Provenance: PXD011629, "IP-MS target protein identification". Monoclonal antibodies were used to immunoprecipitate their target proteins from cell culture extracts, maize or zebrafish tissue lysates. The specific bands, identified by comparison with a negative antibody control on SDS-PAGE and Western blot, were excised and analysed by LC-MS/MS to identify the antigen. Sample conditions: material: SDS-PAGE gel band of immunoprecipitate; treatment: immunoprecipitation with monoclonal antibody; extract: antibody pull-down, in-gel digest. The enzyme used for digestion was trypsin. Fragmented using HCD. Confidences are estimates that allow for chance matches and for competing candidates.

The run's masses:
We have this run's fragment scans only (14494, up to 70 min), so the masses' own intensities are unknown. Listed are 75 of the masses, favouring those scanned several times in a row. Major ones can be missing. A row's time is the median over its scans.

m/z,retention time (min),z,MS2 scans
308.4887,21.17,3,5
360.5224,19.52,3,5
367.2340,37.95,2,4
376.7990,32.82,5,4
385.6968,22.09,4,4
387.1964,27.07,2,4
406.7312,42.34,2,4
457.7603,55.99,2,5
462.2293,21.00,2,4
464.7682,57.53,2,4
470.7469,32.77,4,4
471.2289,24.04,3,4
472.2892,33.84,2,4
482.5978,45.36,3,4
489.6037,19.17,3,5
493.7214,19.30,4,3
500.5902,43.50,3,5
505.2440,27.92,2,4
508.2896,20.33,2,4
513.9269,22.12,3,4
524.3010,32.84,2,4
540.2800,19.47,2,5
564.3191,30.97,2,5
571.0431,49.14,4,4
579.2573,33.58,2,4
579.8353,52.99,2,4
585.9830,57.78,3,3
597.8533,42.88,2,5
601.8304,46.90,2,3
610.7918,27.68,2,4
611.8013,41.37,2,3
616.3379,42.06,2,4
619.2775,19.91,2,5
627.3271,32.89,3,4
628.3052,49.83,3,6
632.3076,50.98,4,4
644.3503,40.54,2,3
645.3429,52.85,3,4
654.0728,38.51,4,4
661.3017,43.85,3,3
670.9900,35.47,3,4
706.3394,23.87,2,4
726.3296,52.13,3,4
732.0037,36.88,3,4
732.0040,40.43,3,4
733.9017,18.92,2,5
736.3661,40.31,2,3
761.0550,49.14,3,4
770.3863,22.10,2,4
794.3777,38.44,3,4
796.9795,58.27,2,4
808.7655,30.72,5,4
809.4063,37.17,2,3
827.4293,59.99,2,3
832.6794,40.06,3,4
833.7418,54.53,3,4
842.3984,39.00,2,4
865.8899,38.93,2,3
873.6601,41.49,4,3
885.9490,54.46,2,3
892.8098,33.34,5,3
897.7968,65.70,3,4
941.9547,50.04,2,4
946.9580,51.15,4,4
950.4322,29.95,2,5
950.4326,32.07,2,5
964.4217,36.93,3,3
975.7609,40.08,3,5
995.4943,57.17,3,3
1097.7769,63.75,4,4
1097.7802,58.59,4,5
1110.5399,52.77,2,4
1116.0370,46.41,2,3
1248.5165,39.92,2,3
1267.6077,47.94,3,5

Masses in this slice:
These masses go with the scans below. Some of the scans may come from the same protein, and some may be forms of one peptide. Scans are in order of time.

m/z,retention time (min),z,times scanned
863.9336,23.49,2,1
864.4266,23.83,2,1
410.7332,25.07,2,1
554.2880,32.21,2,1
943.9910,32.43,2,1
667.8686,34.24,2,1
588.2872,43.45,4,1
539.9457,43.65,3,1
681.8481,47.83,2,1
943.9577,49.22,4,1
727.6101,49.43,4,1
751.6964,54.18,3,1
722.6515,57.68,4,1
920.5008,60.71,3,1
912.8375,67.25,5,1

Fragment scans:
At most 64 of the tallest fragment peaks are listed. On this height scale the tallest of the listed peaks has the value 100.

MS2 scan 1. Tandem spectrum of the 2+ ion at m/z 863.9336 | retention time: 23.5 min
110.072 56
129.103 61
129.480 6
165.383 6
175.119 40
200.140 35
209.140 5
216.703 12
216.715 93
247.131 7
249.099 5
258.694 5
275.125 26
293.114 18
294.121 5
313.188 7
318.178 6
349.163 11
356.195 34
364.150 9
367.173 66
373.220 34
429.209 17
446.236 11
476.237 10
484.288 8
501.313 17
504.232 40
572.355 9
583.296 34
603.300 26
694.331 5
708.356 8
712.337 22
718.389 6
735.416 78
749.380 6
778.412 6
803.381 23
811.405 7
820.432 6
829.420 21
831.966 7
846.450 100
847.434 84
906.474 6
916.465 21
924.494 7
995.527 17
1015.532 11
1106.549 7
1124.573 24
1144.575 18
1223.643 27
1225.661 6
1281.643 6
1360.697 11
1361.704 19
Candidate peptides:
- TQHHVEALVEHQNGK: 99%
Ions assigned: y3 = 318.178; y4 = 446.236; y5 = 583.296; y6 = 712.337; y7 = 811.405; y8 = 924.494; y9 = 995.527; y10 = 1124.573; y11 = 1223.643; y12 = 1360.697; y13 2+ = 749.380; b3 = 367.173; b4 = 504.232; b5 = 603.300; b7 = 803.381; b8 = 916.465; b9 = 1015.532; b10 = 1144.575; b11 = 1281.643; y1-H2O = 129.103; y4-NH3 = 429.209; y6-H2O = 694.331; y8-H2O = 906.474; b3-H2O = 349.163; a4 = 476.237; Imm-H = 110.072

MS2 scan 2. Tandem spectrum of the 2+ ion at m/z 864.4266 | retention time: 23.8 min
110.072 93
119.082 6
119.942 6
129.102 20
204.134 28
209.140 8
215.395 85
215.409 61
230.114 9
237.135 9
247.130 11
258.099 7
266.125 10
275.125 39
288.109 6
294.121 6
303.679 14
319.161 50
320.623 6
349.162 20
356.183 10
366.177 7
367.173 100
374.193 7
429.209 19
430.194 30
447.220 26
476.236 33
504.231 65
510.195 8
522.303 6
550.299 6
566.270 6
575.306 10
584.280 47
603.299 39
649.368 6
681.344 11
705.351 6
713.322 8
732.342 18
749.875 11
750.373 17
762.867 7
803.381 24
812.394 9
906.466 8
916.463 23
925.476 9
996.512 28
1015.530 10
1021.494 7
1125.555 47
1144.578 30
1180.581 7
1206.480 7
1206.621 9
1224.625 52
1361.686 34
Against scan 1, this peptide measures about 0.99 Da heavier. Shared peaks include that scan's b3, b4, b5, b7, b8, b9 and b10. Shifted by that mass: that scan's y3 to 319.161, y4 to 447.220, y5 to 584.280, y6 to 713.322, y7 to 812.394.
Candidate peptides:
- TQHHVEALVEHQN[+0.9840]GK: 99%
Ions assigned: y2 = 204.134; y3 = 319.161; y4 = 447.220; y5 = 584.280; y6 = 713.322; y7 = 812.394; y8 = 925.476; y9 = 996.512; y10 = 1125.555; y11 = 1224.625; y12 = 1361.686; y12 2+ = 681.344; y13 2+ = 749.875; b2 = 230.114; b3 = 367.173; b4 = 504.231; b5 = 603.299; b6 = 732.342; b7 = 803.381; b8 = 916.463; b9 = 1015.530; b10 = 1144.578; b12 2+ = 705.351; b13 2+ = 762.867; y1-H2O = 129.102; y4-H2O = 429.209; y4-NH3 = 430.194; y11-H2O = 1206.621; b3-H2O = 349.162; a4 = 476.236; a5 = 575.306; int. HV-CO = 209.140; int. HV = 237.135; int. HH-CO = 247.130; int. QH = 266.125; int. HH = 275.125; int. HVE = 366.177; int. HHV = 374.193; int. EHQN[+0.9840] = 510.195; Imm-H = 110.072; y13 2+ M+1 = 750.373

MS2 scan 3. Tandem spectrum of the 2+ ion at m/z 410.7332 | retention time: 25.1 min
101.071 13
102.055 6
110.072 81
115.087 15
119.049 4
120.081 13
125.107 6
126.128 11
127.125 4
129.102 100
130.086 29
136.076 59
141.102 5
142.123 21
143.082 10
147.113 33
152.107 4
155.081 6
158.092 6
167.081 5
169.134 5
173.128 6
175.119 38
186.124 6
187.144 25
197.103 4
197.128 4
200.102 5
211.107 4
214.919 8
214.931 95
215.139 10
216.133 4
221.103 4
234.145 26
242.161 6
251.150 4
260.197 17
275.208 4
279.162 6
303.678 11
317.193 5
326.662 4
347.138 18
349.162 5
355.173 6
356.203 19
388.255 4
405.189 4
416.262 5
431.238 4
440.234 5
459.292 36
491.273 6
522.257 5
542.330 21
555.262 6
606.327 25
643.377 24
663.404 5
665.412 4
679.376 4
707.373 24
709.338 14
Candidate peptides:
- LTM[+15.9949]AQLK: 99%
Ions assigned: y1 = 147.113; y2 = 260.197; y3 = 388.255; y4 = 459.292; y5 = 606.327; y6 = 707.373; b2 = 215.139; y1-H2O = 129.102; y1-NH3 = 130.086; y5-CH4SO = 542.330; y6-CH4SO = 643.377; b2-H2O = 197.128; a2 = 187.144; int. M[+15.9949]AQ = 347.138; Imm-Q = 101.071

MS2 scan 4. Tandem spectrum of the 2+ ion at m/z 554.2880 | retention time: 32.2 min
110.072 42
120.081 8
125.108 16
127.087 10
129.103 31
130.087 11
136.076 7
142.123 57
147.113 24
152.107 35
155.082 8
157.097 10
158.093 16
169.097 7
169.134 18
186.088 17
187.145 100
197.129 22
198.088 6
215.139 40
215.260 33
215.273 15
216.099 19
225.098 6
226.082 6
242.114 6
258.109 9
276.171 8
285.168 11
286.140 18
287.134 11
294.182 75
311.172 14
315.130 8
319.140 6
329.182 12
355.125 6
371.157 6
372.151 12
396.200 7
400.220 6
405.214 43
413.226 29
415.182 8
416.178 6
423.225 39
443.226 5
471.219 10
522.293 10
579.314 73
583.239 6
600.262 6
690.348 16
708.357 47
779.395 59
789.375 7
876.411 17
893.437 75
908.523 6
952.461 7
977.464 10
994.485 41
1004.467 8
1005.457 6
Candidate peptides:
- LTNAEGVEFK: 99%
Ions assigned: y1 = 147.113; y2 = 294.182; y3 = 423.225; y4 = 522.293; y5 = 579.314; y6 = 708.357; y7 = 779.395; y8 = 893.437; y9 = 994.485; b2 = 215.139; b3 = 329.182; b4 = 400.220; y1-H2O = 129.103; y1-NH3 = 130.087; y2-H2O = 276.171; y3-H2O = 405.214; y6-H2O = 690.348; y8-NH3 = 876.411; y9-NH3 = 977.464; b2-H2O = 197.129; b3-H2O = 311.172; a2 = 187.145; int. GV = 157.097; int. NA-CO = 158.093; int. NA = 186.088; int. TN-H2O = 198.088; int. TN = 216.099; int. AEG = 258.109; int. EGV = 286.140; int. TNA = 287.134; int. NAE = 315.130; int. NAEG = 372.151; int. EGVE = 415.182; int. TNAE = 416.178; Imm-F = 120.081

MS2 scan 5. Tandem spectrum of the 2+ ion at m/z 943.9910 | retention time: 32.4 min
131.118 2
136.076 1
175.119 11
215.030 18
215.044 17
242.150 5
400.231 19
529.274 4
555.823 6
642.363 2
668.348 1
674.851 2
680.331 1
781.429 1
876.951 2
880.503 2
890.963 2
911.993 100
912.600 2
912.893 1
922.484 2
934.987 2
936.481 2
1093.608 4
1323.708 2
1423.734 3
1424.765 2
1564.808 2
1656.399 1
Candidate peptides:
- LQSAM[+15.9949]TEGGVVLREPQR: 90%
Ions assigned: y1 = 175.119; y3 = 400.231; y4 = 529.274; y10 2+ = 555.823; b2 = 242.150; y5-NH3 = 668.348; y6-NH3 = 781.429; y7-NH3 = 880.503; y10-NH3 = 1093.608; y12-NH3 = 1323.708; p-CH4SO 2+ = 911.993; p-H2O 2+ = 934.987

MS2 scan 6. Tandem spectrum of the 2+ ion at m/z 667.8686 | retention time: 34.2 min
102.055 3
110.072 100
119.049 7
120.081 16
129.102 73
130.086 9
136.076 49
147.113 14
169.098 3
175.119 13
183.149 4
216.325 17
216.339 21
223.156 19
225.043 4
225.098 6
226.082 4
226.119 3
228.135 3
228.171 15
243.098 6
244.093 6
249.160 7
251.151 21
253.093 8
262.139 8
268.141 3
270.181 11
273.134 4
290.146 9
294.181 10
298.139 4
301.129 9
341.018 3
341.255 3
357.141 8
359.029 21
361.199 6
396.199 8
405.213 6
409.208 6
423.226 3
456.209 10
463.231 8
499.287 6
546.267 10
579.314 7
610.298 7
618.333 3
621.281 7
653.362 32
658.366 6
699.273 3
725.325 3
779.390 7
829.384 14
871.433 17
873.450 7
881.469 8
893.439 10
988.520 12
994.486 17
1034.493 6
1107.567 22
Relative to scan 4, the neutral mass is about 227.16 Da heavier. The peaks in common include scan 4's y1, y2, y3, y5, y7, y8 and y9.
Candidate peptides:
- VKLTNAEGVEFK: 99%
Ions assigned: y1 = 147.113; y2 = 294.181; y3 = 423.226; y5 = 579.314; y7 = 779.390; y8 = 893.439; y9 = 994.486; y10 = 1107.567; y11 2+ = 618.333; b2 = 228.171; b3 = 341.255; y1-H2O = 129.102; y1-NH3 = 130.086; y3-H2O = 405.213; Imm-E = 102.055; Imm-F = 120.081
Probably mixed in: HLQTYGEHYPLDHFDK/3 at m/z 667.31, with b2 = 251.151; y2 = 262.139; y3 = 409.208; y4 = 546.267; b7 = 829.384; y7 = 871.433; y8 = 1034.493

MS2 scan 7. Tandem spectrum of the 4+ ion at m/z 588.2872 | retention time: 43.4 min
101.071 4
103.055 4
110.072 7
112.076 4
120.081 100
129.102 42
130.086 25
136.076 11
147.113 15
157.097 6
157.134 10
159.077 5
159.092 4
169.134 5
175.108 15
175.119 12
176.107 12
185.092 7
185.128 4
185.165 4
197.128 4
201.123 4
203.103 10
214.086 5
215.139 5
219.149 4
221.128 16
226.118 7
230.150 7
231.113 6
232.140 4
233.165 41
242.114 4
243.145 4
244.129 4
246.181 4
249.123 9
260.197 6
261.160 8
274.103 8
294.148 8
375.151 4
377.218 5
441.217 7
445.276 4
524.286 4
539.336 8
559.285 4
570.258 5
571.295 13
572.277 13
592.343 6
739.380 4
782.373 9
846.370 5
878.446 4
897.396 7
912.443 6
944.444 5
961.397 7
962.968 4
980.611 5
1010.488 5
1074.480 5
Candidate peptides:
- IFTTGDVNKDGKLDFEEFM[+15.9949]K: 90%
Ions assigned: y1 = 147.113; y2 = 294.148; y3 = 441.217; y4 = 570.258; y6 = 846.370; y7 = 961.397; y8 = 1074.480; y16 2+ = 944.444; b2 = 261.160; y1-H2O = 129.102; y1-NH3 = 130.086; y2-CH4SO = 230.150; y3-CH4SO = 377.218; y6-CH4SO = 782.373; y7-CH4SO = 897.396; y8-CH4SO = 1010.488; y16-CH4SO 2+ = 912.443; a2 = 233.165; int. TGD = 274.103; int. TTGD = 375.151; Imm-F = 120.081

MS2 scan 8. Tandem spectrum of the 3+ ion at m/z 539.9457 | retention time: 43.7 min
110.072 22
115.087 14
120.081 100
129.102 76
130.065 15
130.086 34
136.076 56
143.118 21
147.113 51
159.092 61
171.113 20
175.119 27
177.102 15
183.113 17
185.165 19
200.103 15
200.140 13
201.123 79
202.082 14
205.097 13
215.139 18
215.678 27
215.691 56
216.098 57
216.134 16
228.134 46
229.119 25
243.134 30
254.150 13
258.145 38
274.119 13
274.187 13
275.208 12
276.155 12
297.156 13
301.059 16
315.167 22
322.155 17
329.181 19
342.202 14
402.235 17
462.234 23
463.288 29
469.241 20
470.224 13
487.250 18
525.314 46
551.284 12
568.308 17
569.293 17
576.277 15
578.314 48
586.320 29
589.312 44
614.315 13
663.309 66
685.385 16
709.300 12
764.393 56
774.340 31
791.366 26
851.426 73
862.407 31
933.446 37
Candidate peptides:
- TNLSAVVAAQSNWEK: 99%
Ions assigned: y1 = 147.113; y2 = 276.155; y3 = 462.234; y4 = 576.277; y5 = 663.309; y6 = 791.366; y7 = 862.407; y8 = 933.446; b2 = 216.098; b3 = 329.181; b5 = 487.250; b6 = 586.320; b7 = 685.385; y1-H2O = 129.102; y1-NH3 = 130.086; y2-H2O = 258.145; y6-NH3 = 774.340; b5-H2O = 469.241; b5-NH3 = 470.224; b6-H2O = 568.308; b6-NH3 = 569.293; int. NLS-H2O = 297.156; int. NLS = 315.167; Imm-W = 159.092

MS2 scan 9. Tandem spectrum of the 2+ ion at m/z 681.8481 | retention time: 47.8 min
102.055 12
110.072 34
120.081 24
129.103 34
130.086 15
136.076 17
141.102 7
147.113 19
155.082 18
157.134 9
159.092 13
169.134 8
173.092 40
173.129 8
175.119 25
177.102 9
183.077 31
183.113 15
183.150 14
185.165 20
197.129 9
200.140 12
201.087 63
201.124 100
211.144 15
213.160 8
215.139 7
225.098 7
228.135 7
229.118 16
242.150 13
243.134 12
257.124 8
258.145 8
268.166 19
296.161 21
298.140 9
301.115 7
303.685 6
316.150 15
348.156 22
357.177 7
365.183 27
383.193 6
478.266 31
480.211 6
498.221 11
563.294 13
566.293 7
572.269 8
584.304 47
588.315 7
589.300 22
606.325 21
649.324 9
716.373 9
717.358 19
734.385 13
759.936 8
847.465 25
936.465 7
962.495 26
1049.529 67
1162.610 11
Candidate peptides:
- EAISDLQQLW[+31.9898]K: 90%
Ions assigned: y1 = 147.113; y2 = 365.183; y3 = 478.266; y4 = 606.325; y5 = 734.385; y6 = 847.465; y7 = 962.495; y8 = 1049.529; y9 = 1162.610; b2 = 201.087; y1-H2O = 129.103; y1-NH3 = 130.086; y2-NH3 = 348.156; y4-H2O = 588.315; y4-NH3 = 589.300; y5-NH3 = 717.358; b2-H2O = 183.077; b3-H2O = 296.161; b4-H2O = 383.193; b5-H2O = 498.221; a1 = 102.055; a2 = 173.092; int. IS-CO = 173.129; int. IS-H2O = 183.113; int. IS = 201.124; int. DL = 229.118; int. LQ = 242.150; int. QQ = 257.124; int. ISD-H2O = 298.140; int. ISD = 316.150; int. DLQ = 357.177; Imm-W = 159.092

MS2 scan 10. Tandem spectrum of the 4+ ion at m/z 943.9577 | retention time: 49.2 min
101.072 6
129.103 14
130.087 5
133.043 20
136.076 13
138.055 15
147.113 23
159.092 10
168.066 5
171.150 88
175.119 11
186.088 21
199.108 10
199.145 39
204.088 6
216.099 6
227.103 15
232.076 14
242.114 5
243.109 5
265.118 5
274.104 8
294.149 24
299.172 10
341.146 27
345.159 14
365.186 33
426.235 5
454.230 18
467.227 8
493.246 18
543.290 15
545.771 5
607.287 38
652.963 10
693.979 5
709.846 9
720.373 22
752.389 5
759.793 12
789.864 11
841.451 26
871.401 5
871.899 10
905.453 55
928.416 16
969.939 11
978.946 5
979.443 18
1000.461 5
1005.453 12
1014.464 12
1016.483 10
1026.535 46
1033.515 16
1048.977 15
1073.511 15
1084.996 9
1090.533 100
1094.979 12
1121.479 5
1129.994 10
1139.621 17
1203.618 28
Candidate peptides:
- VVPENLGLQEGTHELC[+57.0215]YNTAC[+57.0215]ALIGQGQLNQAM[+15.9949]K: 90%
Ions assigned: y1 = 147.113; y2 = 294.149; y3 = 365.186; y4 = 493.246; y5 = 607.287; y6 = 720.373; y8 = 905.453; y9 = 1033.515; y10 = 1090.533; y10 2+ = 545.771; y11 = 1203.618; b2 = 199.145; y1-H2O = 129.103; y1-NH3 = 130.087; y5-CH4SO = 543.290; y8-CH4SO = 841.451; y9-NH3 = 1016.483; y10-CH4SO = 1026.535; y10-NH3 = 1073.511; y11-CH4SO = 1139.621; a2 = 171.150; int. GQ = 186.088; int. PE-CO = 199.108; int. NT = 216.099; int. PE = 227.103; int. AC[+57.0215] = 232.076; int. NQ = 243.109; int. GLQ = 299.172; int. PEN = 341.146; int. C[+57.0215]AL = 345.159; int. PENL = 454.230; Imm-Q = 101.072; Imm-C(cam) = 133.043; Imm-Y = 136.076

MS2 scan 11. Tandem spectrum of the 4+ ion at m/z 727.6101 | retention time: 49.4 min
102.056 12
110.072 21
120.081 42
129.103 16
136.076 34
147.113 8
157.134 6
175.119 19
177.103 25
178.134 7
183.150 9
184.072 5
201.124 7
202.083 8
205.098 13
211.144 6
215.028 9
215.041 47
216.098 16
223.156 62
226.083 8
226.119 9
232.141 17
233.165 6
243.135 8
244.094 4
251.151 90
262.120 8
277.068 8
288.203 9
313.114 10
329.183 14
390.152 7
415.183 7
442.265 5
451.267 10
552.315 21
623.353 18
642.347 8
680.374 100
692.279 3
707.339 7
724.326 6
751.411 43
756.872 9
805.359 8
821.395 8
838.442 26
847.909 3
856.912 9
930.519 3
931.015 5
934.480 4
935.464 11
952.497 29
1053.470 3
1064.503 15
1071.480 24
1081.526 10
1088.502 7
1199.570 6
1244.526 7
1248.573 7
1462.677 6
Candidate peptides:
- HLPSSDSM[+15.9949]SLKVDVEALENSAGATYIR via the M+1 peak: 99%
Ions assigned: y1 = 175.119; y2 = 288.203; y3 = 451.267; y4 = 552.315; y5 = 623.353; y6 = 680.374; y7 = 751.411; y8 = 838.442; y10 = 1081.526; b2 = 251.151; b7 = 724.326; b10 = 1071.480; b11 = 1199.570; b13 2+ = 707.339; b14 2+ = 756.872; b15 2+ = 821.395; b16 2+ = 856.912; y9-H2O = 934.480; y9-NH3 = 935.464; y10-NH3 = 1064.503; b10-H2O = 1053.470; b16-H2O 2+ = 847.909; a2 = 223.156; int. LP-CO = 183.150; int. NS-H2O = 184.072; int. SL = 201.124; int. NS = 202.083; int. LP = 211.144; int. SAG = 216.098; int. EN-H2O = 226.083; int. LE = 243.135; int. EN = 244.094; int. DVEA = 415.183; int. KVDV = 442.265; Imm-E = 102.056; Imm-H = 110.072; Imm-Y = 136.076

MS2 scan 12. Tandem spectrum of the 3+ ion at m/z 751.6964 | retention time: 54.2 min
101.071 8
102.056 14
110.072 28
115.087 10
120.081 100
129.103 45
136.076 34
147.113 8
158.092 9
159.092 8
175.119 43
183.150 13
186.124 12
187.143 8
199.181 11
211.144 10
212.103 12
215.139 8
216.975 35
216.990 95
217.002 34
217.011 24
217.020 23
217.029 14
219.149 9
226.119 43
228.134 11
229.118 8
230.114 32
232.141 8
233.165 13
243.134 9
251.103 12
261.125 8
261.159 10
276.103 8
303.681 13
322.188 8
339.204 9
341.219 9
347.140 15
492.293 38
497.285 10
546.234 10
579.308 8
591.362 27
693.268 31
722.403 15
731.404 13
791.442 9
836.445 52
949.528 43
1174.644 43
Candidate peptides:
- M[+15.9949]QAQAM[+15.9949]LEGSPQLNMVGLFR: 99%
Ions assigned: y1 = 175.119; y2 = 322.188; y4 = 492.293; y5 = 591.362; y6 = 722.403; y7 = 836.445; y8 = 949.528; y10 = 1174.644; b2 = 276.103; b3 = 347.140; b5 = 546.234; b6 = 693.268; y1-NH3 = 158.092; y10-NH3 2+ = 579.308; b2-CH4SO = 212.103; int. PQL = 339.204; Imm-Q = 101.071; Imm-E = 102.056; Imm-F = 120.081

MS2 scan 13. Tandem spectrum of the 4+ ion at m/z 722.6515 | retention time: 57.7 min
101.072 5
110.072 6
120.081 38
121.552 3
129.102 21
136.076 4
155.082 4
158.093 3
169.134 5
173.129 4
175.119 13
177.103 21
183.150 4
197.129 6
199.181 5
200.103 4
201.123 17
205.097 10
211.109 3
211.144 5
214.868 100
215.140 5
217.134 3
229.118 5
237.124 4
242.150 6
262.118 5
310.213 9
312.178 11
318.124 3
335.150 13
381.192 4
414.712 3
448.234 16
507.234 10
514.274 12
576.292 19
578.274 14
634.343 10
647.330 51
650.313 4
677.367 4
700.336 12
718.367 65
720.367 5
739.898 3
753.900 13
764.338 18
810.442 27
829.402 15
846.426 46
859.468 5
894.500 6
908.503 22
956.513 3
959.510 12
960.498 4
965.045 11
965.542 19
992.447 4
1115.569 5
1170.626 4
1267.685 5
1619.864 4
Candidate peptides:
- KISASLQSQSPEHLLPVLIQAAQLC[+57.0215]R: 90%
Ions assigned: y1 = 175.119; y2 = 335.150; y3 = 448.234; y4 = 576.292; y5 = 647.330; y6 = 718.367; y7 = 846.426; y8 = 959.510; b14 2+ = 753.900; b15 = 1619.864; b15 2+ = 810.442; b17 2+ = 908.503; b18 2+ = 965.045; y1-NH3 = 158.093; y2-NH3 = 318.124; y7-NH3 = 829.402; int. PV-CO = 169.134; int. IS-CO = 173.129; int. LP-CO = 183.150; int. PV = 197.129; int. QA = 200.103; int. IS = 201.123; int. LP = 211.144; int. LQ = 242.150; int. LPV = 310.213; Imm-Q = 101.072; Imm-H = 110.072; b18 2+ M+1 = 965.542

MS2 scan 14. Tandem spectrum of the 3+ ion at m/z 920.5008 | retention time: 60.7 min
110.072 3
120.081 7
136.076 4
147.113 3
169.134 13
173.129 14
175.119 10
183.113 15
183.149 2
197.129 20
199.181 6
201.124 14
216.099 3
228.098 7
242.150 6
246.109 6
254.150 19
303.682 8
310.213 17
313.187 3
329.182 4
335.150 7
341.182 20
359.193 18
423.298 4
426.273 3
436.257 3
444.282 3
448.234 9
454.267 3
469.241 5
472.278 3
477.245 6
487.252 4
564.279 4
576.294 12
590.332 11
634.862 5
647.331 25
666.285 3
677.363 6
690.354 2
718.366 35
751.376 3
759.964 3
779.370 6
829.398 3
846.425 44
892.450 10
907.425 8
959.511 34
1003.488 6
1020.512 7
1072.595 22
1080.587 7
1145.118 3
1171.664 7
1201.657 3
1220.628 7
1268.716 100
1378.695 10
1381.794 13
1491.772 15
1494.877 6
Compared with scan 13, this peptide measures about 128.10 Da lighter. Recurring here: that scan's y1, y2, y3, y4, y5, y6, y7 and y8. Shifted by that mass: that scan's b15 to 1491.772 (b14 here).
Candidate peptides:
- ISASLQSQSPEHLLPVLIQAAQLC[+57.0215]R: 99%
Ions assigned: y1 = 175.119; y2 = 335.150; y3 = 448.234; y4 = 576.294; y5 = 647.331; y6 = 718.366; y7 = 846.425; y8 = 959.511; y9 = 1072.595; y10 = 1171.664; y11 = 1268.716; y11 2+ = 634.862; y12 = 1381.794; y13 = 1494.877; y19 2+ = 1080.587; b2 = 201.124; b4 = 359.193; b5 = 472.278; b13 = 1378.695; b14 = 1491.772; y7-NH3 = 829.398; b2-H2O = 183.113; b3-H2O = 254.150; b4-H2O = 341.182; b5-H2O = 454.267; a2 = 173.129; a5 = 444.282; int. PV-CO = 169.134; int. PV = 197.129; int. QS = 216.099; int. SAS-H2O = 228.098; int. LQ = 242.150; int. SAS = 246.109; int. LPV = 310.213; int. IQA = 313.187; int. SLQ = 329.182; int. LLPV = 423.298; int. LIQA = 426.273; int. PEHL = 477.245; int. PEHLL = 590.332; Imm-H = 110.072

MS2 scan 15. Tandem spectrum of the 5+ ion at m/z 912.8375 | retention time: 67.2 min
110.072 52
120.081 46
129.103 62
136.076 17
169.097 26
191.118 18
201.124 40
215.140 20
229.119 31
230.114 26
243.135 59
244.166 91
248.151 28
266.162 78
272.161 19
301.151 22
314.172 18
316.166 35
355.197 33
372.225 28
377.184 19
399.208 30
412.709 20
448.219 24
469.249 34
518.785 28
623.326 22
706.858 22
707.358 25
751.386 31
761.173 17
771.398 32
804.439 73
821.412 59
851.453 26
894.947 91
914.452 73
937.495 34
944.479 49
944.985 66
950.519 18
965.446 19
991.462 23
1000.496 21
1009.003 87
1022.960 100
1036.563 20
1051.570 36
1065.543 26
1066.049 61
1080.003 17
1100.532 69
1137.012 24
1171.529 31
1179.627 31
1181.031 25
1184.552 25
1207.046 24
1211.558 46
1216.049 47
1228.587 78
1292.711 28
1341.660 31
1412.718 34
Candidate peptides:
- HKPGM[+15.9949]VSALVTM[+15.9949]YSHEEDIDSAIEVFTQAIQWYQNHQPK: 98%
Ions assigned: y2 = 244.166; y3 = 372.225; y5 = 623.326; y6 = 751.386; y7 = 914.452; y8 = 1100.532; y9 = 1228.587; y10 = 1341.660; y11 = 1412.718; y11 2+ = 706.858; y13 2+ = 821.412; y14 2+ = 894.947; y15 2+ = 944.479; y16 2+ = 1009.003; y17 2+ = 1065.543; b2 = 266.162; b8 2+ = 412.709; b9 = 937.495; b9 2+ = 469.249; b10 = 1036.563; b10 2+ = 518.785; b17 2+ = 965.446; b18 2+ = 1022.960; b20 2+ = 1137.012; b22 2+ = 1216.049; y1-H2O = 129.103; y3-NH3 = 355.197; y9-NH3 = 1211.558; y16-NH3 2+ = 1000.496; b2-H2O = 248.151; b21-H2O 2+ = 1171.529; b22-H2O 2+ = 1207.046; int. VT = 201.124; int. IE-CO = 215.140; int. DI = 229.119; int. TQ = 230.114; int. IE = 243.135; int. SAL = 272.161; int. TQA = 301.151; int. AIE = 314.172; int. FTQ = 377.184; int. FTQA = 448.219; Imm-H = 110.072; Imm-F = 120.081; Imm-Y = 136.076; y11 2+ M+1 = 707.358; y15 2+ M+1 = 944.985; y17 2+ M+1 = 1066.049

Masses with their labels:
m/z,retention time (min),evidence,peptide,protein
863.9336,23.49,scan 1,TQHHVEALVEHQNGK,MRPL18
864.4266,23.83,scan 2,TQHHVEALVEHQN[+0.9840]GK,MRPL18
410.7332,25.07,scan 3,LTM[+15.9949]AQLK,SRP72
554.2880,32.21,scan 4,LTNAEGVEFK,SRP72
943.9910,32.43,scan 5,LQSAM[+15.9949]TEGGVVLREPQR,MRPL18
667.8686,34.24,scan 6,VKLTNAEGVEFK,SRP72
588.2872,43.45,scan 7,IFTTGDVNKDGKLDFEEFM[+15.9949]K,SLC25A24
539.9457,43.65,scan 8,TNLSAVVAAQSNWEK,SRP72
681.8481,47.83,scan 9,EAISDLQQLW[+31.9898]K,SRP72
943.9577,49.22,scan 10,VVPENLGLQEGTHELC[+57.0215]YNTAC[+57.0215]ALIGQGQLNQAM[+15.9949]K,SRP72
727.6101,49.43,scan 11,HLPSSDSM[+15.9949]SLKVDVEALENSAGATYIR via the M+1 peak,SRP72
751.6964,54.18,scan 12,M[+15.9949]QAQAM[+15.9949]LEGSPQLNMVGLFR,SLC25A24
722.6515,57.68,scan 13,KISASLQSQSPEHLLPVLIQAAQLC[+57.0215]R,SRP72
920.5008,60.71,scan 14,ISASLQSQSPEHLLPVLIQAAQLC[+57.0215]R,SRP72
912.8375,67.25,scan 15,HKPGM[+15.9949]VSALVTM[+15.9949]YSHEEDIDSAIEVFTQAIQWYQNHQPK,SRP72

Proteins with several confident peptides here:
- Scans 1, 2 and 5: 2 peptides of Large ribosomal subunit protein uL18m (MRPL18, Q9H0U6, Homo sapiens). These scans cover residues 86-100 and 161-177 of its 180 residues.
- Scans 3, 4, 6, 8, 9, 10, 11, 13, 14 and 15: 10 peptides of Signal recognition particle subunit SRP72 (SRP72, O76094, Homo sapiens). These scans cover residues 149-197, 286-297, 325-350, 377-383, 404-442, 465-475 and 505-531 of its 671 residues.
- Scans 7 and 12: 2 peptides of Mitochondrial adenyl nucleotide antiporter SLC25A24 (SLC25A24, Q6NUK1, Homo sapiens). These scans cover residues 63-82 and 413-432 of its 477 residues.